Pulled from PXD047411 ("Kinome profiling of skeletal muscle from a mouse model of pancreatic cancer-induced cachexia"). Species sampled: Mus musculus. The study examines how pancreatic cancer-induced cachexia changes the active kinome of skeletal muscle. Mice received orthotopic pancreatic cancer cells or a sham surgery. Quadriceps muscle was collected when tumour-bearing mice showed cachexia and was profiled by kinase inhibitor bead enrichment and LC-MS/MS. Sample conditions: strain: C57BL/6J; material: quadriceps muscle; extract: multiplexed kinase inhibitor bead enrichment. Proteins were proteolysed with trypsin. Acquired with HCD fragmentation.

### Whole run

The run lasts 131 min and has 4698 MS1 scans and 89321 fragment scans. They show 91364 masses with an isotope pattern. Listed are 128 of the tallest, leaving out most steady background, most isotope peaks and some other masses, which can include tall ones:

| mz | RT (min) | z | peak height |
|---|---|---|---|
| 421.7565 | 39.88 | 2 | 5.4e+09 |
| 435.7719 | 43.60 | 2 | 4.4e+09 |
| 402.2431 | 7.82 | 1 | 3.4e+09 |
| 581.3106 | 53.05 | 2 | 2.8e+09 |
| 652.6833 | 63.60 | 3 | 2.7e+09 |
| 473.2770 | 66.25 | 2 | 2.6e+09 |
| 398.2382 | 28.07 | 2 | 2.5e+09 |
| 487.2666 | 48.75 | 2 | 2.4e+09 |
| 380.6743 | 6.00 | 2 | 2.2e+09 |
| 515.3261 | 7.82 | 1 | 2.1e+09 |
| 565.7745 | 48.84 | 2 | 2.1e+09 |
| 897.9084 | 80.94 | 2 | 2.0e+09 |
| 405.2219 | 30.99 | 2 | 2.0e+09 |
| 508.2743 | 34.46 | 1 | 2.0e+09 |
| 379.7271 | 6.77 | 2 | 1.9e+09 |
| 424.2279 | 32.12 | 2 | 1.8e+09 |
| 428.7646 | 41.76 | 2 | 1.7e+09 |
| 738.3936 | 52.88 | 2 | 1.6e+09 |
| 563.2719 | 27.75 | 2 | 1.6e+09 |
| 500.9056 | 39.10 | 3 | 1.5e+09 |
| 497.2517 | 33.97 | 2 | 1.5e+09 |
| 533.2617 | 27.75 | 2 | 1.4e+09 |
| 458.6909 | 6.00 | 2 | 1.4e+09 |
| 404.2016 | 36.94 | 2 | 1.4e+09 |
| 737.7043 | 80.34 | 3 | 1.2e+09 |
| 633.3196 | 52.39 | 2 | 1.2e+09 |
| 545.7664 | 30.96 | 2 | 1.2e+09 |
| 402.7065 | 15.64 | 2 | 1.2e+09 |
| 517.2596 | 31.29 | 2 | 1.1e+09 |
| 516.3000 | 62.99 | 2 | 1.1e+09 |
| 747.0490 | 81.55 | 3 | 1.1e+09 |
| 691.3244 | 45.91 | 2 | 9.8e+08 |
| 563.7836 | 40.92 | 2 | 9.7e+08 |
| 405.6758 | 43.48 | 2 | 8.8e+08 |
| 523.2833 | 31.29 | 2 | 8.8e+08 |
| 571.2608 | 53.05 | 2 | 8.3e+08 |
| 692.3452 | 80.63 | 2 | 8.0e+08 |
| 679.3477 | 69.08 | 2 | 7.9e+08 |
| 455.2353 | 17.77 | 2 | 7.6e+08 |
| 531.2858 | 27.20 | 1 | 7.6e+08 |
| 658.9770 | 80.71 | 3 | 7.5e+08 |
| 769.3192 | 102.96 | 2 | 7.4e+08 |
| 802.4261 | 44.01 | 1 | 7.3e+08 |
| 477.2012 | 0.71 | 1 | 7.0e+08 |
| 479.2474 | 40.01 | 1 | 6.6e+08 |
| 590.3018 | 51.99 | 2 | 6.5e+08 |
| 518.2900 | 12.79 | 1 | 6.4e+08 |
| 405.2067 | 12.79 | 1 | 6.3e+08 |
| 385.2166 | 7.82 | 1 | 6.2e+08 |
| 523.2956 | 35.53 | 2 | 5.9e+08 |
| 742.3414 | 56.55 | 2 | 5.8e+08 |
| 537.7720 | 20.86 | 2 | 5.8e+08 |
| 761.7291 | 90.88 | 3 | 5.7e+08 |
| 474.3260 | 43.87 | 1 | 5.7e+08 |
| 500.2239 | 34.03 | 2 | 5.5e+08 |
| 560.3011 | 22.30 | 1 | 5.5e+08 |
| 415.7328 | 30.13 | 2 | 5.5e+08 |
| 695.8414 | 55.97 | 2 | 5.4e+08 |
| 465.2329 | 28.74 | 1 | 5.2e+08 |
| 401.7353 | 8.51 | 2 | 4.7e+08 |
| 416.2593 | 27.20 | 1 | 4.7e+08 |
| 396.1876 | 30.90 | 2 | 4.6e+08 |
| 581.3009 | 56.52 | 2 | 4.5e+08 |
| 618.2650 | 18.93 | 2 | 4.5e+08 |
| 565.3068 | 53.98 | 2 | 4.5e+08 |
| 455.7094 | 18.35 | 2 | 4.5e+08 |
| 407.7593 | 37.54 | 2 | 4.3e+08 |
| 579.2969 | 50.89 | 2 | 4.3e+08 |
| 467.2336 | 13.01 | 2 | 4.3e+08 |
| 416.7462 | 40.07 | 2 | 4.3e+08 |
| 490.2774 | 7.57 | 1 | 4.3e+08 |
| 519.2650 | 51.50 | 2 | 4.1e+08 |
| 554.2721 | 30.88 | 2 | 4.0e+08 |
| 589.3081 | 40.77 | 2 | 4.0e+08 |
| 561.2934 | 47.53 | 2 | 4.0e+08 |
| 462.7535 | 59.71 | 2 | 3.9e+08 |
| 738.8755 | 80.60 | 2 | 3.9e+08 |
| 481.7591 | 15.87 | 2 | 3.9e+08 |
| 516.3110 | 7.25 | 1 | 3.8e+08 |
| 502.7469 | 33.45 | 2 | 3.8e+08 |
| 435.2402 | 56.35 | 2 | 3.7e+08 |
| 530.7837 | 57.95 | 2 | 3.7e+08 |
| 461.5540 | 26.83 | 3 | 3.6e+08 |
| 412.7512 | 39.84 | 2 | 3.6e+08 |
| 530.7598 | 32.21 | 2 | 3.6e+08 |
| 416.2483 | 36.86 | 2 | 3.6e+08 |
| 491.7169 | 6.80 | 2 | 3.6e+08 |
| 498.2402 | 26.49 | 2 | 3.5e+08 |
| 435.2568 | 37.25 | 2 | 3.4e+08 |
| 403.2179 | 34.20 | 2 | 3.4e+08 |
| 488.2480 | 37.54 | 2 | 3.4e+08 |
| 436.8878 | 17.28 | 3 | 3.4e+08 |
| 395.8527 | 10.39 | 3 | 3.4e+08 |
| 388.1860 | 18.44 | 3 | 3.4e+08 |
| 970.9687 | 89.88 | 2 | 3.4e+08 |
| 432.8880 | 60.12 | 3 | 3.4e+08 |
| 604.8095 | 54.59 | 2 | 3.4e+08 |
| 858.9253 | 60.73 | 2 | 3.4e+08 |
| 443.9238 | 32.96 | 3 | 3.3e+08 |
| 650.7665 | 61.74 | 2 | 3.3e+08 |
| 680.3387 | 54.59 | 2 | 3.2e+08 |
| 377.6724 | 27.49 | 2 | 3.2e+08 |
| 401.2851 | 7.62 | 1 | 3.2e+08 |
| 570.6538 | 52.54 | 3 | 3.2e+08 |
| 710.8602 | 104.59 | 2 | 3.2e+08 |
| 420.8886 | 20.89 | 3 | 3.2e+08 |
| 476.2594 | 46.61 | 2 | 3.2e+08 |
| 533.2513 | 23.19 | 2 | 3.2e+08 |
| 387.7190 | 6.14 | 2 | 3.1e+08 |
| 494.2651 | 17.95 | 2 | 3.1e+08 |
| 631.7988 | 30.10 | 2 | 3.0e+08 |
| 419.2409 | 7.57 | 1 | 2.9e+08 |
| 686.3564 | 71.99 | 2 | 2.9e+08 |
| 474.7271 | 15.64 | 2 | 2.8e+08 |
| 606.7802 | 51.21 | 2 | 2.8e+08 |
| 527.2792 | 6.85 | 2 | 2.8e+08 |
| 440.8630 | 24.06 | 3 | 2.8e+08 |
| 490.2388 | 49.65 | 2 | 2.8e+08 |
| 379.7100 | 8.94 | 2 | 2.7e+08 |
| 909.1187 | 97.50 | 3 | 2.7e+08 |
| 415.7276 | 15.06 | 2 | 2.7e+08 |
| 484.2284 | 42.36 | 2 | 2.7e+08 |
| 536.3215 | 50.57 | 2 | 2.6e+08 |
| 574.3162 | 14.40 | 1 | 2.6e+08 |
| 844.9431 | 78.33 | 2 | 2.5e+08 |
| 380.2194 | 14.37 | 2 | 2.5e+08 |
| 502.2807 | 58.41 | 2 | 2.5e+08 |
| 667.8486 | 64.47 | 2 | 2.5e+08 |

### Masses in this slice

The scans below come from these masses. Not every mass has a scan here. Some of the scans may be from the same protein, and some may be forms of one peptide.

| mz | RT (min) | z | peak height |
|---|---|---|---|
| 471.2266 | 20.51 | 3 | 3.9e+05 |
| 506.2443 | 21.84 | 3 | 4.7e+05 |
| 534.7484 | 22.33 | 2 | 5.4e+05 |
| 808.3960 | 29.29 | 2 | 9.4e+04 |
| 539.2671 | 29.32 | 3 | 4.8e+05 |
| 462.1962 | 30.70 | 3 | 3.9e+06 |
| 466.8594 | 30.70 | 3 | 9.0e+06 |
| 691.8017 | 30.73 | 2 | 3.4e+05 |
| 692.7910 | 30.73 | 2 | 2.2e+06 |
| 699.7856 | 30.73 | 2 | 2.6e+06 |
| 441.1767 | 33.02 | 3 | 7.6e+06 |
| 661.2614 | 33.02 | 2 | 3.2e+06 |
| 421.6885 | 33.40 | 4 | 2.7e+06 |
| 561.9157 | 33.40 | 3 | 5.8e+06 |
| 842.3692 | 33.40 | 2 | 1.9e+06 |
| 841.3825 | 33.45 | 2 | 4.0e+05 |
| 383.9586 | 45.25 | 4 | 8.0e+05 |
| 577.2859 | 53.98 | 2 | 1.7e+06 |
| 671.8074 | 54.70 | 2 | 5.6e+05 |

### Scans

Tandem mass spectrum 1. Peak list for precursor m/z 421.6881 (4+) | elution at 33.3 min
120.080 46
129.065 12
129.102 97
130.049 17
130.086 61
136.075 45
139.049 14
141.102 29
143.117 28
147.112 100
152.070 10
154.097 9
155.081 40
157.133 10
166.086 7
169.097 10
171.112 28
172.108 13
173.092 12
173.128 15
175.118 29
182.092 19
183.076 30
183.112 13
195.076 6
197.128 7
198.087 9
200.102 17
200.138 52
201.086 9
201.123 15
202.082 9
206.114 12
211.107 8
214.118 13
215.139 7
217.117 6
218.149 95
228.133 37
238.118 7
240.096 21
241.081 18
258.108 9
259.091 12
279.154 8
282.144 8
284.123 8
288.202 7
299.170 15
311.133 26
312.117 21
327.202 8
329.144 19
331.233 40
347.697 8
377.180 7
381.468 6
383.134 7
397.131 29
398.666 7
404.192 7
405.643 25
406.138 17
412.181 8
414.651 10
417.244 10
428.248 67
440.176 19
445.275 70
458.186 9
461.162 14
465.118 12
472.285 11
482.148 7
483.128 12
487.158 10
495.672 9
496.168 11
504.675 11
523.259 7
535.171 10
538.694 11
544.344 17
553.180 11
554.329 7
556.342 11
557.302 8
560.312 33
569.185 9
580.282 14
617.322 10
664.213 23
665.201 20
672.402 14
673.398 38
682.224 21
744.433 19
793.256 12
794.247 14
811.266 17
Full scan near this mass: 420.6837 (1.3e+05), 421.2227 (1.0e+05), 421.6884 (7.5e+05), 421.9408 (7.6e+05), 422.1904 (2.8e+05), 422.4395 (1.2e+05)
Matches:
1) QAEEAEEQSNVNLAK with an aluminium ion in place of three protons (+23.958 Da) (unlocalised), probability 90%
Annotation: y1-H2O (129.10), y1-NH3 (130.09), y1 (147.11), a2 (172.11), b2-H2O (182.09), b2-NH3 (183.08), b2 (200.10), y2-H2O (200.14), y2-NH3 (201.12), y2 (218.15), NLA internal (299.17), b3-H2O (311.13), b3-NH3 (312.12), VNL internal (327.20), b3 (329.14), y3 (331.23), y4-NH3 (428.25), y4 (445.28), AEEQ internal (458.19), b4-NH3 (465.12), b4 (482.15), EE[Cation:Al]AE internal (483.13), b5-H2O (535.17), y5 (544.34), b5 (553.18), b6-H2O (664.21), b6-NH3 (665.20), b6 (682.22), b7-H2O (793.26), b7 (811.27)

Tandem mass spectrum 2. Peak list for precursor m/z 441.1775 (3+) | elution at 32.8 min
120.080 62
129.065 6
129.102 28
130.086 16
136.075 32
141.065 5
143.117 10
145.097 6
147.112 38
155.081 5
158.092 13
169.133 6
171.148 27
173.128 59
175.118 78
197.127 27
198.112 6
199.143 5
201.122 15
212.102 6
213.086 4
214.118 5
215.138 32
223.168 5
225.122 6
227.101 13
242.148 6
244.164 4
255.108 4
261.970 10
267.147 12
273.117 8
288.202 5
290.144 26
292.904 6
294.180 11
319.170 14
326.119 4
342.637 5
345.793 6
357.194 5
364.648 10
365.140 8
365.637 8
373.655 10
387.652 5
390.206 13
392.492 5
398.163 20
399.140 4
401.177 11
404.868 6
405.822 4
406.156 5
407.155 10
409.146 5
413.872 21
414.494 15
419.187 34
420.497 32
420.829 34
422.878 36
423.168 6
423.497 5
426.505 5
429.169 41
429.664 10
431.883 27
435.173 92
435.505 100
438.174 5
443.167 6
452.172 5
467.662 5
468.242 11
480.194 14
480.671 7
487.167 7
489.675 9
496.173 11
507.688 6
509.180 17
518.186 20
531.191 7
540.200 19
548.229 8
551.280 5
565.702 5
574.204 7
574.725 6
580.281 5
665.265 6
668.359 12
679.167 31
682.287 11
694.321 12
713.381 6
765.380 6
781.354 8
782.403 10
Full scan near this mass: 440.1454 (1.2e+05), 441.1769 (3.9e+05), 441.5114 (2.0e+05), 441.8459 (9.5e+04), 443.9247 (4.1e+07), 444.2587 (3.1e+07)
Matches:
1) ELTYQTEEDR, carrying a calcium ion in place of two protons (+37.947 Da) at an undetermined site, probability 90%
Annotation: immonium Y (136.08), y1-NH3 (158.09), y1 (175.12), a2 (215.14), b2-H2O (225.12), y2-NH3 (273.12), y2 (290.14), y9+++ (398.16), y6-H2O++ (399.14), y3-H2O (401.18), y3 (419.19), prec-H2O+++ (435.17), prec-NH3+++ (435.51), y7-H2O++ (480.67), y7++ (489.68), y8-H2O++ (531.19), y8++ (540.20)

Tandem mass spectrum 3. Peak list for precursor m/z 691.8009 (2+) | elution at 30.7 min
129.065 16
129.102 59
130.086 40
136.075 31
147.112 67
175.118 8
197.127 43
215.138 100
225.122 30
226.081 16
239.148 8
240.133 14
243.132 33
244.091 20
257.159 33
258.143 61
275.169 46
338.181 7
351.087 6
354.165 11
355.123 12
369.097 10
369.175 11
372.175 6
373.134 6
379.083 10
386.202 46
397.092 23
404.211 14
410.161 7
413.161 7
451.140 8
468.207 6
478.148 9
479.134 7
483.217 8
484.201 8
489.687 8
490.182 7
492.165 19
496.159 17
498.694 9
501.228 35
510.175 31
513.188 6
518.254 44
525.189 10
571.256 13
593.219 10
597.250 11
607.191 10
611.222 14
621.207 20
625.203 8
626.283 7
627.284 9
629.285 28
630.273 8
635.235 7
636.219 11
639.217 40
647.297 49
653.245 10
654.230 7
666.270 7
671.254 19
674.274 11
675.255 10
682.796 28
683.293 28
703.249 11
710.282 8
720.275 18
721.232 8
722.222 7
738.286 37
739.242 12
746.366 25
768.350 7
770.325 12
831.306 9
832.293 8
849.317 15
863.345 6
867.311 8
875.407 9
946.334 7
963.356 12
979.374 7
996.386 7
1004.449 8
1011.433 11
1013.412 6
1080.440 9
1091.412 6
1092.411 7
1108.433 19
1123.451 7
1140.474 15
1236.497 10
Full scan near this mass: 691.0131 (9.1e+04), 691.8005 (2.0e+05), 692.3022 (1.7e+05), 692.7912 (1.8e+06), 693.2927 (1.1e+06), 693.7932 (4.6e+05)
Matches: no confident match

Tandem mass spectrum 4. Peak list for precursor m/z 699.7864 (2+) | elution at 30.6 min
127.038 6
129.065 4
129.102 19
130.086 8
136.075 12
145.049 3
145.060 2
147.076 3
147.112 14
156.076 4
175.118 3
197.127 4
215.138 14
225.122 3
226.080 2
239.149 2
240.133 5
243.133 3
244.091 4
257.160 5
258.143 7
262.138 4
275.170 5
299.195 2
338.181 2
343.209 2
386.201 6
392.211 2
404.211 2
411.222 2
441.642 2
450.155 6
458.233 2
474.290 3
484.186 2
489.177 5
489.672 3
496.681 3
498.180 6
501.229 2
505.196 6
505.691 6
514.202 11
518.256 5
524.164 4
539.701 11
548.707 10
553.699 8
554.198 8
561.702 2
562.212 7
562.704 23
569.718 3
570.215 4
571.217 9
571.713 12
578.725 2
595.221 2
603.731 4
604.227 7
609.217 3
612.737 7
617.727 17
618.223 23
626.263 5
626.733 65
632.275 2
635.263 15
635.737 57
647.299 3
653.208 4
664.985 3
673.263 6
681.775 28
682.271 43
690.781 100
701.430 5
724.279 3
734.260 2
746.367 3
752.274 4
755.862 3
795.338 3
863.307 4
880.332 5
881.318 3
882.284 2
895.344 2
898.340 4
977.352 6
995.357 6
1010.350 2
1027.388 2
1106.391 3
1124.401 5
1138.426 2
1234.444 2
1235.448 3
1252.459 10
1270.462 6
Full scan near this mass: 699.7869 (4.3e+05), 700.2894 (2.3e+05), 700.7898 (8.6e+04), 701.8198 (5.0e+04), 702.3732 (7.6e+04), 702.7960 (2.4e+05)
Matches:
1) ELENEVENEQK with a calcium ion in place of two protons (+37.947 Da) (unlocalised), probability 90%
Annotation: y1-H2O (129.10), y1-NH3 (130.09), y1 (147.11), a2 (215.14), b2-H2O (225.12), b2 (243.13), y2-H2O (257.16), y2-NH3 (258.14), y2 (275.17), y3-H2O (386.20), y3 (404.21), y4-NH3 (501.23), y8-H2O++ (505.20), y8-NH3++ (505.69), y8++ (514.20), y4 (518.26), LENE[Cation:Ca] internal (524.16), y9-H2O++ (569.72), y9-NH3++ (570.22), y9++ (578.73), y10-H2O++ (626.26), y10++ (635.26), y5 (647.30), b5 (653.21), prec-H2O++ (690.78), a6 (724.28), b6-H2O (734.26), y6 (746.37), b6 (752.27), b7-H2O (863.31), b7 (881.32), y7-H2O (895.34), b8-H2O (977.35), b8 (995.36), y8 (1027.39), b9-H2O (1106.39), b9 (1124.40), y9-H2O (1138.43), b10-H2O (1234.44), b10-H2O iso1 (1235.45), b10 (1252.46)

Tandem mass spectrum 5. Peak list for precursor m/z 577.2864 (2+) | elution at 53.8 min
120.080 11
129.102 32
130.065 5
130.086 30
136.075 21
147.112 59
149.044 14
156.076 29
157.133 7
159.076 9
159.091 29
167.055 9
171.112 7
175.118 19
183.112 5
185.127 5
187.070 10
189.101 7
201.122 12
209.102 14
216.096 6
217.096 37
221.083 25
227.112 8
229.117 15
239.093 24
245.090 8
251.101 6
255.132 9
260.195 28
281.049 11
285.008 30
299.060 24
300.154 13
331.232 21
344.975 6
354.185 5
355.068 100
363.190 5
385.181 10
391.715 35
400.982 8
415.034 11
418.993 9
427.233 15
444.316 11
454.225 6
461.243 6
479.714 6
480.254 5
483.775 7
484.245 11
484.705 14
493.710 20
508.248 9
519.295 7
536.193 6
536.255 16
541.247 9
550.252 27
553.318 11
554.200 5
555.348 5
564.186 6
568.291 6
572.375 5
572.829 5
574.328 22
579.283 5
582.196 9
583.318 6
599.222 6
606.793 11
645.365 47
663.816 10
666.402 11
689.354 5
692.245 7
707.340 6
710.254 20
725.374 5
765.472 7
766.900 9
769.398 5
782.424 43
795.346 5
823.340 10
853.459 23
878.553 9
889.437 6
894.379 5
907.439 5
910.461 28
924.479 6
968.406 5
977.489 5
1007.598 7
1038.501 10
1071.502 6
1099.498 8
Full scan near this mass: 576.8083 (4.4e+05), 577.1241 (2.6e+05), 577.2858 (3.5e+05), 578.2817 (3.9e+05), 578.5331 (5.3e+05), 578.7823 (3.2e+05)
Matches:
1) LDEAEQLALK, carrying an aluminium ion in place of three protons (+23.958 Da) at an undetermined site, probability 45%
2) LDEAEQIALK with an aluminium ion in place of three protons (+23.958 Da); the site is not settled, probability 45%
Annotation for the leading candidate: y1-H2O (129.10), y1-NH3 (130.09), y1 (147.11), a2 (201.12), b2 (229.12), y2 (260.20), y3 (331.23), y6-H2O++ (354.19), y6++ (363.19), y4 (444.32), y8-H2O++ (454.23), a5 (554.20), y5-NH3 (555.35), b5-H2O (564.19), y5 (572.38), b5 (582.20), b6-H2O (692.25), b6 (710.25), y6 (725.37), a7 (795.35), b7 (823.34), b8 (894.38), y8-H2O (907.44)

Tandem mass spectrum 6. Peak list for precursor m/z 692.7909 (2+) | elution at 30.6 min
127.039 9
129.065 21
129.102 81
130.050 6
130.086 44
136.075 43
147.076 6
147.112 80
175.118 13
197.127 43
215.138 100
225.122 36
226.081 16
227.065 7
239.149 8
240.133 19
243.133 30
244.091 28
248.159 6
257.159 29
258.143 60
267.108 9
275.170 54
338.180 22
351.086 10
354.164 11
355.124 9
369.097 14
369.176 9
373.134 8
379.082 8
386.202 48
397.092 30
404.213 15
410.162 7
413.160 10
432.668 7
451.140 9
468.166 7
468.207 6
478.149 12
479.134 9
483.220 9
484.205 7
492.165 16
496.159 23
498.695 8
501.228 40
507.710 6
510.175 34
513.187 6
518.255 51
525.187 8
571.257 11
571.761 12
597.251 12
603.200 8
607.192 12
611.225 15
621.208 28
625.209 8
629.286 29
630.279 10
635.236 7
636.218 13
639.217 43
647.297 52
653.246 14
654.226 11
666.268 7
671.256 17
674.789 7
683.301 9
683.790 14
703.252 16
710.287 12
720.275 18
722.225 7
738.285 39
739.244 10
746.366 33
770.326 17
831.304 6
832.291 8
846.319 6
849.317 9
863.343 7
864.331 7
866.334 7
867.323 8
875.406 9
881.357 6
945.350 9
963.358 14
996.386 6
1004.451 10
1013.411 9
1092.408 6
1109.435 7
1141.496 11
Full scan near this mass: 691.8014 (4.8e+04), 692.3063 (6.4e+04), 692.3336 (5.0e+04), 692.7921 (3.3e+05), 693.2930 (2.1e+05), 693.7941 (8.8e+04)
Compared with scan 4, this peptide measures about 13.99 Da lighter. Recurring here: scan 4's b2, y1, y2, y3, y4, y5 and y6. Shifted by that mass: scan 4's b5 to 639.22, b6 to 738.29, b7 to 867.32.
Matches:
1) ELENEVENEQK with an aluminium ion in place of three protons (+23.958 Da) (unlocalised), probability 90%
Annotation: y1-H2O (129.10), y1-NH3 (130.09), y1 (147.11), a2 (215.14), b2-H2O (225.12), NE-H2O internal (226.08), b2 (243.13), NE internal (244.09), y2-H2O (257.16), y2-NH3 (258.14), y2 (275.17), ENE-H2O internal (355.12), ENE internal (373.13), E[Cation:Al]NE-H2O internal (379.08), y3-H2O (386.20), E[Cation:Al]NE internal (397.09), y3 (404.21), b4-H2O (492.17), E[Cation:Al]NEV internal (496.16), y4-NH3 (501.23), b4 (510.18), y4 (518.26), a5 (611.23), b5-H2O (621.21), y5-H2O (629.29), b5 (639.22), y5 (647.30), prec-H2O++ (683.79), a6 (710.29), b6-H2O (720.28), b6 (738.29), y6 (746.37), b7-H2O (849.32), b7 (867.32), y7 (875.41), b8-H2O (963.36), b9-H2O (1092.41)

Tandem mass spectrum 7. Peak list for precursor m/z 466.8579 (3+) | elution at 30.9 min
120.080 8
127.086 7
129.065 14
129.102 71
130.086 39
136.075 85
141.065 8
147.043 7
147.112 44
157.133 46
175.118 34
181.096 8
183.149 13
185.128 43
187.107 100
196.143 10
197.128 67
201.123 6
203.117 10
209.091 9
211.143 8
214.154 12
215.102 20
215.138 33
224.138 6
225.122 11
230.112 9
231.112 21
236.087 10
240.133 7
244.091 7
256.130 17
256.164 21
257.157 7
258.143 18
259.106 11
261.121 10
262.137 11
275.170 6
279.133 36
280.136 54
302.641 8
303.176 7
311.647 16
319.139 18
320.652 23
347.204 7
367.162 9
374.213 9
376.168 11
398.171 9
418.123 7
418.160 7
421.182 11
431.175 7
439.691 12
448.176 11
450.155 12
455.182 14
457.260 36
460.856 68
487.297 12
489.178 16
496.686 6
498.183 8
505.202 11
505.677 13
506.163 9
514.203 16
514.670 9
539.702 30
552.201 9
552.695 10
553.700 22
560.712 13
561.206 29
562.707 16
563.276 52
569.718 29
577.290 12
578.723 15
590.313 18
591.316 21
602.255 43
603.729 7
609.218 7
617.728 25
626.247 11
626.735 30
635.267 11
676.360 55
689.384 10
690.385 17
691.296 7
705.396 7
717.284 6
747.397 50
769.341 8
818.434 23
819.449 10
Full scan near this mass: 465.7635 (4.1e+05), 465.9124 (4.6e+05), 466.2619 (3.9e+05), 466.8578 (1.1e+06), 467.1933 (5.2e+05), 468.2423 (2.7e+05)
The same neutral mass as scan 4, at another charge and at about the same time. Shared peaks include that scan's y1, y2, y8++, y9++ and y10++.
Matches:
1) ELENEVENEQK plus a calcium ion in place of two protons (+37.947 Da), site not determined, probability 55%
2) other, probability 45%
Annotation: y1-H2O (129.10), y1-NH3 (130.09), y1 (147.11), a2 (215.14), b2-H2O (225.12), y2-NH3 (258.14), y2 (275.17), y7-H2O++ (448.18), prec-H2O+++ (460.86), y8-H2O++ (505.20), y8++ (514.20), y9-H2O++ (569.72), y9++ (578.72), y10++ (635.27)

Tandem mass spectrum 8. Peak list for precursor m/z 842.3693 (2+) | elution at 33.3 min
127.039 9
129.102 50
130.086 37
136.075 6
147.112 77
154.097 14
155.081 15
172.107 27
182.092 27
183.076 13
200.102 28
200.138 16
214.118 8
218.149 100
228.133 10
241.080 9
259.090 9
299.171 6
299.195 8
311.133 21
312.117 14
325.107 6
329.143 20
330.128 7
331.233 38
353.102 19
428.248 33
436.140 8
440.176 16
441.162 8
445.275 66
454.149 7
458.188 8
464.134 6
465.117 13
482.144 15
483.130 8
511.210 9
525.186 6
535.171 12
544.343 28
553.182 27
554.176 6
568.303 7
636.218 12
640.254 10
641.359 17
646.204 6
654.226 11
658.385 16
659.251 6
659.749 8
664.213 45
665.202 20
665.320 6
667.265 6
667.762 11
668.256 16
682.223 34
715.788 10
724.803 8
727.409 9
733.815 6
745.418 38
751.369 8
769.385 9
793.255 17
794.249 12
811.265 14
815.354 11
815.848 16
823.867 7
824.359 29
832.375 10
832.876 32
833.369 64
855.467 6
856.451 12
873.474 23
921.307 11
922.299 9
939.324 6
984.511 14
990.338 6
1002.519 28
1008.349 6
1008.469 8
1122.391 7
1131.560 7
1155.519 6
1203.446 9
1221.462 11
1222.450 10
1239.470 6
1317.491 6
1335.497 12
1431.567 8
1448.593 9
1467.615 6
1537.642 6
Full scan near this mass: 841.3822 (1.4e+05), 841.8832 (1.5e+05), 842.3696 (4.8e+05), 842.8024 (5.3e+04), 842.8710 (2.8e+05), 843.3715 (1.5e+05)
The same neutral mass as scan 1, in a different charge state and at about the same time. Recurring here: that scan's b5, b6, b7, y1, y2, y3, y4 and y5.
Matches:
1) QAEEAEEQSNVNLAK with an aluminium ion in place of three protons (+23.958 Da); the site is not settled, probability 90%
Annotation: y1-H2O (129.10), y1-NH3 (130.09), y1 (147.11), a2 (172.11), b2-H2O (182.09), b2-NH3 (183.08), b2 (200.10), y2-H2O (200.14), NV internal (214.12), y2 (218.15), NL internal (228.13), EE-H2O internal (241.08), EE internal (259.09), NLA internal (299.17), b3-H2O (311.13), b3-NH3 (312.12), b3 (329.14), AEE internal (330.13), y3 (331.23), y4-NH3 (428.25), y4 (445.28), a4 (454.15), AEEQ internal (458.19), b4-H2O (464.13), b4-NH3 (465.12), b4 (482.14), EE[Cation:Al]AE internal (483.13), a5 (525.19), b5-H2O (535.17), y5 (544.34), b5 (553.18), y6-NH3 (641.36), a6 (654.23), y6 (658.39), b6-H2O (664.21), b6-NH3 (665.20), b6 (682.22), y7-H2O (727.41), y13-H2O++ (733.82), y7 (745.42), b7-H2O (793.26), b7 (811.27), prec-H2O++ (833.37), y8-H2O (855.47), y8-NH3 (856.45), y8 (873.47), b8-H2O (921.31), b8-NH3 (922.30), b8 (939.32), y9-H2O (984.51), y9 (1002.52), b9-H2O (1008.35), b10-H2O (1122.39), y10 (1131.56), b11-H2O (1221.46), b11-NH3 (1222.45), b11 (1239.47), b12-H2O (1335.50), b13-H2O (1448.59), y13-NH3 (1467.62)

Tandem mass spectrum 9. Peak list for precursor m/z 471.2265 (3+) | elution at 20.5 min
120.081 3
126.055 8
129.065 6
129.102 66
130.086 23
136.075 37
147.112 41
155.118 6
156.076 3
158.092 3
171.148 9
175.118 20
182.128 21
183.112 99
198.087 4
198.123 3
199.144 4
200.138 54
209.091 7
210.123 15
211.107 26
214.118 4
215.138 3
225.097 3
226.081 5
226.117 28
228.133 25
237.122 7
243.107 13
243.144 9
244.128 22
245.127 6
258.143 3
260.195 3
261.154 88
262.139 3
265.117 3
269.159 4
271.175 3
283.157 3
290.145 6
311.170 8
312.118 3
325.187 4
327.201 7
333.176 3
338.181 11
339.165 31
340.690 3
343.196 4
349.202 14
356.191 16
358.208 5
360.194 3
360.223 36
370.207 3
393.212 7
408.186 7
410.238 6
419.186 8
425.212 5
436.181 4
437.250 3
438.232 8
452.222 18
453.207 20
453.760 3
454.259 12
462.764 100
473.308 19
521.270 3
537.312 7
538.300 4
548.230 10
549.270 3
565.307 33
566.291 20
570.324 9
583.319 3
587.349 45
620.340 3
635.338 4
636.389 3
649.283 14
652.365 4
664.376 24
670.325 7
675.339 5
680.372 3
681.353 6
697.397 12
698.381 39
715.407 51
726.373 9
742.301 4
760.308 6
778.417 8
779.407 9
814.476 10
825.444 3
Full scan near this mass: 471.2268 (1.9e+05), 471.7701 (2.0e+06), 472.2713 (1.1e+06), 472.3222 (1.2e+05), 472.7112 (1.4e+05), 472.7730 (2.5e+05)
Compared with scan 2, this peptide measures about 90.15 Da heavier. Shared peaks include that scan's y1, y2 and y3.
Matches:
1) KELTYQTEEDR, probability 90%
Annotation: immonium Y (136.08), y1-NH3 (158.09), y1 (175.12), b2 (258.14), y2 (290.15), y3 (419.19), y4 (548.23), b5 (635.34), y5 (649.28), y6-NH3 (760.31)

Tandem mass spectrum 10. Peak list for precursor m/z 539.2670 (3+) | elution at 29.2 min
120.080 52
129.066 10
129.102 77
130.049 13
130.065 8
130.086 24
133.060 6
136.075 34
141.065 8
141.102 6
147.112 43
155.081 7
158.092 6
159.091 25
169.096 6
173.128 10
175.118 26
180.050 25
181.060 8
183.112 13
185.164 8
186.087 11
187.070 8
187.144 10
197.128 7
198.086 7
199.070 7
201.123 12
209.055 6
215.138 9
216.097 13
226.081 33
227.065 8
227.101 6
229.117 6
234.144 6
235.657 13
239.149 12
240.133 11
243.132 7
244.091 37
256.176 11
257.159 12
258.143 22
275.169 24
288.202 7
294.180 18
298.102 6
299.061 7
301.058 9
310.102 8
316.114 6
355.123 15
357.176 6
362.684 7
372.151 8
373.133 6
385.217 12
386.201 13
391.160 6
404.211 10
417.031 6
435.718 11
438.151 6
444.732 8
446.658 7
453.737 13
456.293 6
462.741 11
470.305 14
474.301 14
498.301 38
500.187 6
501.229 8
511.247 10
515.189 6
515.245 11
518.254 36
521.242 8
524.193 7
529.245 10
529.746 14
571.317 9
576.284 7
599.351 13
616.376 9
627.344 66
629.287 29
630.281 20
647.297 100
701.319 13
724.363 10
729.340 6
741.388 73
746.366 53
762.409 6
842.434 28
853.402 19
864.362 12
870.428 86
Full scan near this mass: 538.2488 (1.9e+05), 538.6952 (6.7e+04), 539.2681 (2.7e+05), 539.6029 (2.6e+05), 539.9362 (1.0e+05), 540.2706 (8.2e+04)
Compared with scan 4, the neutral mass is about 217.22 Da heavier. The peaks in common include that scan's y1, y2, y3, y4, y5 and y6. Shifted by that mass: that scan's b5 to 870.43 (b7 here).
Matches:
1) VRELENEVENEQK, probability 99%
Annotation: b2-NH3++ (120.08), y1-H2O (129.10), y1-NH3 (130.09), y1 (147.11), EV-CO internal (201.12), EL-CO internal (215.14), EN-CO internal (216.10), EN-H2O internal (226.08), EV internal (229.12), b2-NH3 (239.15), EL internal (243.13), EN internal (244.09), b2 (256.18), y2-H2O (257.16), y2-NH3 (258.14), y2 (275.17), ENE-H2O internal (355.12), LEN internal (357.18), b6-NH3++ (362.68), NEQ internal (372.15), ENE internal (373.13), b3 (385.22), y3-H2O (386.20), y3 (404.21), b7++ (435.72), a4 (470.31), b4 (498.30), y4-NH3 (501.23), y4 (518.25), a5 (599.35), b5 (627.34), y5-H2O (629.29), y5 (647.30), b6-NH3 (724.36), y6-NH3 (729.34), b6 (741.39), y6 (746.37), a7 (842.43), b7-NH3 (853.40), b7 (870.43)

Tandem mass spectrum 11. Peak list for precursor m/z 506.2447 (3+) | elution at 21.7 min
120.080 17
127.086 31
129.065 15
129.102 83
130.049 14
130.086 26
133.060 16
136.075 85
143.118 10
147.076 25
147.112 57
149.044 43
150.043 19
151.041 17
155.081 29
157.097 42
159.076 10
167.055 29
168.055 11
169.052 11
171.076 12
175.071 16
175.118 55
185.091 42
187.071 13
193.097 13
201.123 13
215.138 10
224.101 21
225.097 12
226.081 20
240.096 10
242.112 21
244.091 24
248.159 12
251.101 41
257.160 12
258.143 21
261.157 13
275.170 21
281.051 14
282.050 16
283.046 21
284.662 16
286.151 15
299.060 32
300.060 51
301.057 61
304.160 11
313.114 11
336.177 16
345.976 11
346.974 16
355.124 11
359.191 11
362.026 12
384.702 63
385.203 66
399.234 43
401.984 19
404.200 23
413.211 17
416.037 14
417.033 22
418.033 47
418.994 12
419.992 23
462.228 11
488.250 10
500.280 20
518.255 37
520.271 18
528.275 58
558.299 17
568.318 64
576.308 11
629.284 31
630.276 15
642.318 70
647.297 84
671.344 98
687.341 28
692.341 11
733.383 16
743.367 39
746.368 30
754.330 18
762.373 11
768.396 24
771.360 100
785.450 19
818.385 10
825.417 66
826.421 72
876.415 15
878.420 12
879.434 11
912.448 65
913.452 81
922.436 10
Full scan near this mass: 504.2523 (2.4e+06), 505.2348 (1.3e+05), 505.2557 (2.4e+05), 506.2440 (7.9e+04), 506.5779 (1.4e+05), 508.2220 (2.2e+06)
Compared with scan 10, the neutral mass is about 99.07 Da lighter. The peaks in common include that scan's y1, y2, y4, y5 and y6. Shifted by that mass: scan 10's b3 to 286.15 (b2 here), b4 to 399.23 (b3 here), b5 to 528.28 (b4 here), b6 to 642.32 (b5 here), b7 to 771.36 (b6 here).
Matches:
1) RELENEVENEQK, probability 99%
Annotation: y1-H2O (129.10), y1-NH3 (130.09), y1 (147.11), y2-H2O (257.16), y2-NH3 (258.14), y2 (275.17), b2 (286.15), b3 (399.23), a4 (500.28), y4 (518.26), b4 (528.28), y5-H2O (629.28), y5-NH3 (630.28), b5 (642.32), y5 (647.30), a6 (743.37), y6 (746.37), b6-NH3 (754.33), b6 (771.36)

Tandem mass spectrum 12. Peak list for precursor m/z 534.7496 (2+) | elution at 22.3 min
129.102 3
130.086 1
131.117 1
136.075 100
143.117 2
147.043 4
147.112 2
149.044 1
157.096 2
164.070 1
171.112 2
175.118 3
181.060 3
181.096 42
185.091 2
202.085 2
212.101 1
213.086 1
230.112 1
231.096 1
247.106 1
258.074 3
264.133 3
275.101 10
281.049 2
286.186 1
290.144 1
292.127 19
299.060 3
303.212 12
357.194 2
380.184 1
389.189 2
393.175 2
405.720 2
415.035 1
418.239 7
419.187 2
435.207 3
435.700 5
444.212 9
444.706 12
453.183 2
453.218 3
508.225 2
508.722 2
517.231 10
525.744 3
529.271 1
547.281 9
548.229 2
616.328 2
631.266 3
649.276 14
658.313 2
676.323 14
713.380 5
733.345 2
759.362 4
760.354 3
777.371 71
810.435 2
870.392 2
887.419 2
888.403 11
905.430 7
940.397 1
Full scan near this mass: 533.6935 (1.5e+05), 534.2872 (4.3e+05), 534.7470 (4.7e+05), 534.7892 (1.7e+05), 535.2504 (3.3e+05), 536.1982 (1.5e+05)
Matches:
1) YQTEEDRK, probability 99%
Annotation: y1-H2O (129.10), y1-NH3 (130.09), immonium Y (136.08), y1 (147.11), QT-H2O internal (212.10), TE-H2O internal (213.09), QT internal (230.11), TE internal (231.10), a2 (264.13), b2-NH3 (275.10), y2-NH3 (286.19), b2 (292.13), y2 (303.21), y6-H2O++ (380.18), y6++ (389.19), b3 (393.18), y3 (418.24), y7-H2O++ (444.21), y7-NH3++ (444.71), b7-NH3++ (453.18), y7++ (453.22), prec-H2O++ (525.74), y4-H2O (529.27), y4 (547.28), y5-H2O (658.31), y5 (676.32), y6-H2O (759.36), y6 (777.37), y7-H2O (887.42), y7-NH3 (888.40), y7 (905.43)

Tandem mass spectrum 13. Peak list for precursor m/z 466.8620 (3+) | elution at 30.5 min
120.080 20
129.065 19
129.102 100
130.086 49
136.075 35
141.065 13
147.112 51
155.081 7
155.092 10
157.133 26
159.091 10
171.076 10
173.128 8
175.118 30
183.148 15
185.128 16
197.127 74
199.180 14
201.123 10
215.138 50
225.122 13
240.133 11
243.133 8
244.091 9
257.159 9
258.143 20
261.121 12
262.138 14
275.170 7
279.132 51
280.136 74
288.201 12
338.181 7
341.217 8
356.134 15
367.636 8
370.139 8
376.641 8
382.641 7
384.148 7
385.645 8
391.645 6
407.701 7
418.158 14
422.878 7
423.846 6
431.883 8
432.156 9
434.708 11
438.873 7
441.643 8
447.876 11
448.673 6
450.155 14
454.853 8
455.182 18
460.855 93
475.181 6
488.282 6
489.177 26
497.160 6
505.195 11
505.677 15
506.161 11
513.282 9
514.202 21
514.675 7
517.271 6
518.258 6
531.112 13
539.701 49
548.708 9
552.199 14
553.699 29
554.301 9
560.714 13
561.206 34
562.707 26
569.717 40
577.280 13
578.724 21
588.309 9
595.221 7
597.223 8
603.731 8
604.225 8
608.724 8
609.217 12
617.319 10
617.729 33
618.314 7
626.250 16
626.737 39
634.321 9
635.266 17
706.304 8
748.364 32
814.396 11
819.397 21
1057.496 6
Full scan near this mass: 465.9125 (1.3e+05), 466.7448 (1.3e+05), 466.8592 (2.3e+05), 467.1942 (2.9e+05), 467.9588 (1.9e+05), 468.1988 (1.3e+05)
Same neutral mass as scan 4, at another charge and at about the same time. A modification may sit on another residue here, which would move the fragments between the two sites. The peaks in common include that scan's b2, y1, y2, y4, y8++, y9++ and y10++.
Matches:
1) ELENEVENEQK plus a potassium ion in place of a proton (+37.956 Da), site not determined, probability 90%
Annotation: y1-H2O (129.10), y1-NH3 (130.09), y1 (147.11), a2 (215.14), b2-H2O (225.12), b2 (243.13), y2-H2O (257.16), y2-NH3 (258.14), y2 (275.17), y6-NH3++ (384.15), y10+++ (423.85), y7-NH3++ (448.67), prec-H2O+++ (460.86), y8-H2O++ (505.20), y8++ (514.20), y4 (518.26), y9-H2O++ (569.72), y9++ (578.72), y10++ (635.27)

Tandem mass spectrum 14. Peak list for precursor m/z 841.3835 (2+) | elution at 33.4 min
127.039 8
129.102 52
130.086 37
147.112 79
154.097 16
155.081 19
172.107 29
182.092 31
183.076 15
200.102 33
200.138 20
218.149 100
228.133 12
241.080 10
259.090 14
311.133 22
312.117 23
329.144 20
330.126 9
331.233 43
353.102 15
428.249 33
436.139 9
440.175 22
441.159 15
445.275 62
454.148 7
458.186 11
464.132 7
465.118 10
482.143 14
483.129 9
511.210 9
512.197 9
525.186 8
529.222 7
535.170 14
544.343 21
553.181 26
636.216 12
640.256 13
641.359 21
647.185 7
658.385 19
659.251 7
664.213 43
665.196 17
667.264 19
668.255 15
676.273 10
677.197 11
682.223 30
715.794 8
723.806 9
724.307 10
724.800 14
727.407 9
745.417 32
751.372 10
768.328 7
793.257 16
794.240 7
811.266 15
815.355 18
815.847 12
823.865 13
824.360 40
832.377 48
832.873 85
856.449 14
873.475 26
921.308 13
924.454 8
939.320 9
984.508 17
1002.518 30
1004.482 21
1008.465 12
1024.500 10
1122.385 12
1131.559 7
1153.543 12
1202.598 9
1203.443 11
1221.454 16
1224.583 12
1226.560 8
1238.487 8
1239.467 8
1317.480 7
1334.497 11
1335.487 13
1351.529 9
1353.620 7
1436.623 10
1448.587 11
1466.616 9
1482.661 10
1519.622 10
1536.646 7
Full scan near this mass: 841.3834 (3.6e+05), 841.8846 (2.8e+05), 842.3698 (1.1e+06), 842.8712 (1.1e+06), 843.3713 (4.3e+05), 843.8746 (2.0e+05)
Relative to scan 1, this peptide measures about 1.97 Da lighter. The peaks in common include scan 1's b2, b3, y1, y2, y3, y4 and y5.
Matches:
1) QAEEAEEQSNVNLAK plus a sodium ion in place of a proton (+21.982 Da), site not determined, probability 90%
Annotation: y1-H2O (129.10), y1-NH3 (130.09), y1 (147.11), a2 (172.11), b2-H2O (182.09), b2-NH3 (183.08), b2 (200.10), y2-H2O (200.14), y2 (218.15), NL internal (228.13), EE-H2O internal (241.08), EE internal (259.09), b3-H2O (311.13), b3-NH3 (312.12), b3 (329.14), AEE internal (330.13), y3 (331.23), y4-NH3 (428.25), b4-H2O (440.18), b4-NH3 (441.16), y4 (445.28), b4 (458.19), b5-H2O (511.21), b5-NH3 (512.20), b5 (529.22), y5 (544.34), y6-NH3 (641.36), y6 (658.39), y7-H2O (727.41), y7 (745.42), prec-H2O++ (832.38), prec-NH3++ (832.87), y8-NH3 (856.45), y8 (873.48), y9-H2O (984.51), y9 (1002.52), y10 (1153.54), y11 (1224.58), b12-NH3 (1334.50), b12 (1351.53), y12 (1353.62), y13 (1482.66)

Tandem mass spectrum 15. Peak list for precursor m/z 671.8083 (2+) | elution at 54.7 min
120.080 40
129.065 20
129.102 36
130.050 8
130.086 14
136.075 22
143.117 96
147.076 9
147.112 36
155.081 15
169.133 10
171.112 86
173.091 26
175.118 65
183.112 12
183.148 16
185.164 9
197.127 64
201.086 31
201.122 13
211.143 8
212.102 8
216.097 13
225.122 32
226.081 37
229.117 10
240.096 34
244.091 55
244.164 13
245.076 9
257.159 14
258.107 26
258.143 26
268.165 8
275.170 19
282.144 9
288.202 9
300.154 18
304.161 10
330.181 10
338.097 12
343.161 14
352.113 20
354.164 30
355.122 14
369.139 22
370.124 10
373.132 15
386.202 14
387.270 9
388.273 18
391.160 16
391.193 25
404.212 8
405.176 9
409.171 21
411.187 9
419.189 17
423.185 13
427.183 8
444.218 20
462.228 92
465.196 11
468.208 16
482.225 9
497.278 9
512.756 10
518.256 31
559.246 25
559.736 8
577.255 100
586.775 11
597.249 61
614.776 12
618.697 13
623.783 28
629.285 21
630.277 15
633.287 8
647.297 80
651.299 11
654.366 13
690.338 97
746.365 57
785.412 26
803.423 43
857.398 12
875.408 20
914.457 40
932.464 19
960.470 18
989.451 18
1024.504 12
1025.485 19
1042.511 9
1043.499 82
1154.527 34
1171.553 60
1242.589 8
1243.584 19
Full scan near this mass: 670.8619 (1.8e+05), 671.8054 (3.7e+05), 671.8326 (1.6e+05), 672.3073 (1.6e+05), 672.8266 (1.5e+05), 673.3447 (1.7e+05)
Against scan 6, the neutral mass is about 41.97 Da lighter. The peaks in common include scan 6's y1, y2, y3, y4, y5, y6 and y7. Moved by the same mass: scan 6's b4 to 468.21, b5 to 597.25.
Matches:
1) ELE[Dehydrated]NEVENEQK, probability 55%
2) E[Dehydrated]LENEVENEQK, probability 30%
Annotation for the leading candidate: y1-H2O (129.10), y1-NH3 (130.09), y1 (147.11), b2-H2O (225.12), y2-H2O (257.16), y2-NH3 (258.14), y2 (275.17), NEV internal (343.16), b3 (354.16), E[Dehydrated]NE internal (355.12), ENE internal (373.13), y3-H2O (386.20), y3 (404.21), b4 (468.21), y4 (518.26), b5 (597.25), y5-H2O (629.29), y5 (647.30), y6 (746.37), y7-H2O (857.40), y7 (875.41), y8 (989.45)

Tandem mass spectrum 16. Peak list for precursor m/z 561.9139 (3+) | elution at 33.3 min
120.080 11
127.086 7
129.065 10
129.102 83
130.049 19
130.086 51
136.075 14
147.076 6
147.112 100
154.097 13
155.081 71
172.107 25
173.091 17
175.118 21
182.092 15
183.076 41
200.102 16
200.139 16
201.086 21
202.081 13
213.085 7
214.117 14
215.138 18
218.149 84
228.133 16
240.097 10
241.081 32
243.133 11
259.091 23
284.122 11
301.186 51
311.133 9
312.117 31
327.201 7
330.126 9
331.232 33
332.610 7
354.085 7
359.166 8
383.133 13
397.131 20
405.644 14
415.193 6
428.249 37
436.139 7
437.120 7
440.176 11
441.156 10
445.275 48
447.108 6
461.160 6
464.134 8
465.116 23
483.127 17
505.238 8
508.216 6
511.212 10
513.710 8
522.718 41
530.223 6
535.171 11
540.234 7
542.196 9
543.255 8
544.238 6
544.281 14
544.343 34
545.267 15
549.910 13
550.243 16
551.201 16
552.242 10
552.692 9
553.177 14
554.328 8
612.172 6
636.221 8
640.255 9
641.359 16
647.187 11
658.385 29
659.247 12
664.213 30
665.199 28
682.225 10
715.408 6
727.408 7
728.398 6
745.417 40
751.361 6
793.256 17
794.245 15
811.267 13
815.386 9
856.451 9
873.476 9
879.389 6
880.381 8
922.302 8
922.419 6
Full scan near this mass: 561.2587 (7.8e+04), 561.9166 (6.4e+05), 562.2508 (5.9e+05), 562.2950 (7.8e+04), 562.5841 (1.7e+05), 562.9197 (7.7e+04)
The same neutral mass as scan 1, in a different charge state and at about the same time. A modification may sit on another residue here, which would move the fragments between the two sites. Shared peaks include scan 1's b5, b6, b7, y1, y2, y3, y4 and y5.
Matches:
1) QAEEAEEQSNVNLAK with an aluminium ion in place of three protons (+23.958 Da) (unlocalised), probability 90%
Annotation: y1-H2O (129.10), y1-NH3 (130.09), y1 (147.11), a2 (172.11), EA-CO internal (173.09), b2-H2O (182.09), b2-NH3 (183.08), b2 (200.10), y2-H2O (200.14), EA internal (201.09), SN internal (202.08), NV internal (214.12), y2 (218.15), NL internal (228.13), EE-H2O internal (241.08), EE internal (259.09), EAE-H2O internal (312.12), VNL internal (327.20), EAE internal (330.13), y3 (331.23), AE[Cation:Al]E internal (354.09), SNVN internal (415.19), y4-NH3 (428.25), y4 (445.28), b4-H2O (464.13), b4-NH3 (465.12), E[Cation:Al]EAE internal (483.13), b5-H2O (535.17), y5 (544.34), b5 (553.18), y6-NH3 (641.36), y6 (658.39), b6-H2O (664.21), b6-NH3 (665.20), b6 (682.23), y7-H2O (727.41), y7 (745.42), b7-H2O (793.26), b7-NH3 (794.25), b7 (811.27), y8-NH3 (856.45), y8 (873.48), b8-NH3 (922.30)

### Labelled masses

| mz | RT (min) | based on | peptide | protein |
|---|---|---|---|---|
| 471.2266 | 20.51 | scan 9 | KELTYQTEEDR | Myh4 (or a close relative) |
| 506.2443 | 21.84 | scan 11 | RELENEVENEQK | Myh4 |
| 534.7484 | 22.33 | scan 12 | YQTEEDRK | Myh4 (or a close relative) |
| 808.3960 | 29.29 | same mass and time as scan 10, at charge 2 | VRELENEVENEQK | Myh4 |
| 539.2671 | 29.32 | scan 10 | VRELENEVENEQK | Myh4 |
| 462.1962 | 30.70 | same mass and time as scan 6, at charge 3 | ELENEVENEQK + an aluminium ion in place of three protons (+23.958 Da) (site open) | Myh4 |
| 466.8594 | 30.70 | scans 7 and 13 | ELENEVENEQK with a potassium ion in place of a proton (+37.956 Da) (unlocalised) | Myh4 |
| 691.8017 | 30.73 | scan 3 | unassigned | - |
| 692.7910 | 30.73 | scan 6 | ELENEVENEQK, carrying an aluminium ion in place of three protons (+23.958 Da) at an undetermined site | Myh4 |
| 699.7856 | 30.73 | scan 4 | ELENEVENEQK + a calcium ion in place of two protons (+37.947 Da) (site open) | Myh4 |
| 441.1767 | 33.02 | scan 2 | ELTYQTEEDR with a calcium ion in place of two protons (+37.947 Da); the site is not settled | Myh4 (or a close relative) |
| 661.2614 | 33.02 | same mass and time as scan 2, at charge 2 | ELTYQTEEDR with a calcium ion in place of two protons (+37.947 Da) (unlocalised) | Myh4 (or a close relative) |
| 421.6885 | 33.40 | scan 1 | QAEEAEEQSNVNLAK + an aluminium ion in place of three protons (+23.958 Da) (site open) | Myh4 (or a close relative) |
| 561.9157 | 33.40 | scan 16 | QAEEAEEQSNVNLAK with an aluminium ion in place of three protons (+23.958 Da) (unlocalised) | Myh4 (or a close relative) |
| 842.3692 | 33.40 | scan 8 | QAEEAEEQSNVNLAK and an aluminium ion in place of three protons (+23.958 Da), position not fixed by the fragments | Myh4 (or a close relative) |
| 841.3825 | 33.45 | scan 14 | QAEEAEEQSNVNLAK with a sodium ion in place of a proton (+21.982 Da); the site is not settled | Myh4 (or a close relative) |
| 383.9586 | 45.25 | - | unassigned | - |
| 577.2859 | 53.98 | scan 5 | LDEAEQLALK, carrying an aluminium ion in place of three protons (+23.958 Da) at an undetermined site (I or L uncertain) | Myh4 (or a close relative) |
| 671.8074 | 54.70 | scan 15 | ELE[Dehydrated]NEVENEQK (site uncertain) | Myh4 |

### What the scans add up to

- Scans 1, 2, 4, 5, 6, 8, 9, 10, 11, 12, 13, 14, 15 and 16: 8 peptides of Myosin-4 (Myh4, Q5SX39). These scans cover residues 1801-1810, 1823-1835, 1852-1863 and 1885-1899 of its 1939 residues. 5 of the peptides could also come from a close relative. Scan 7 may belong here too.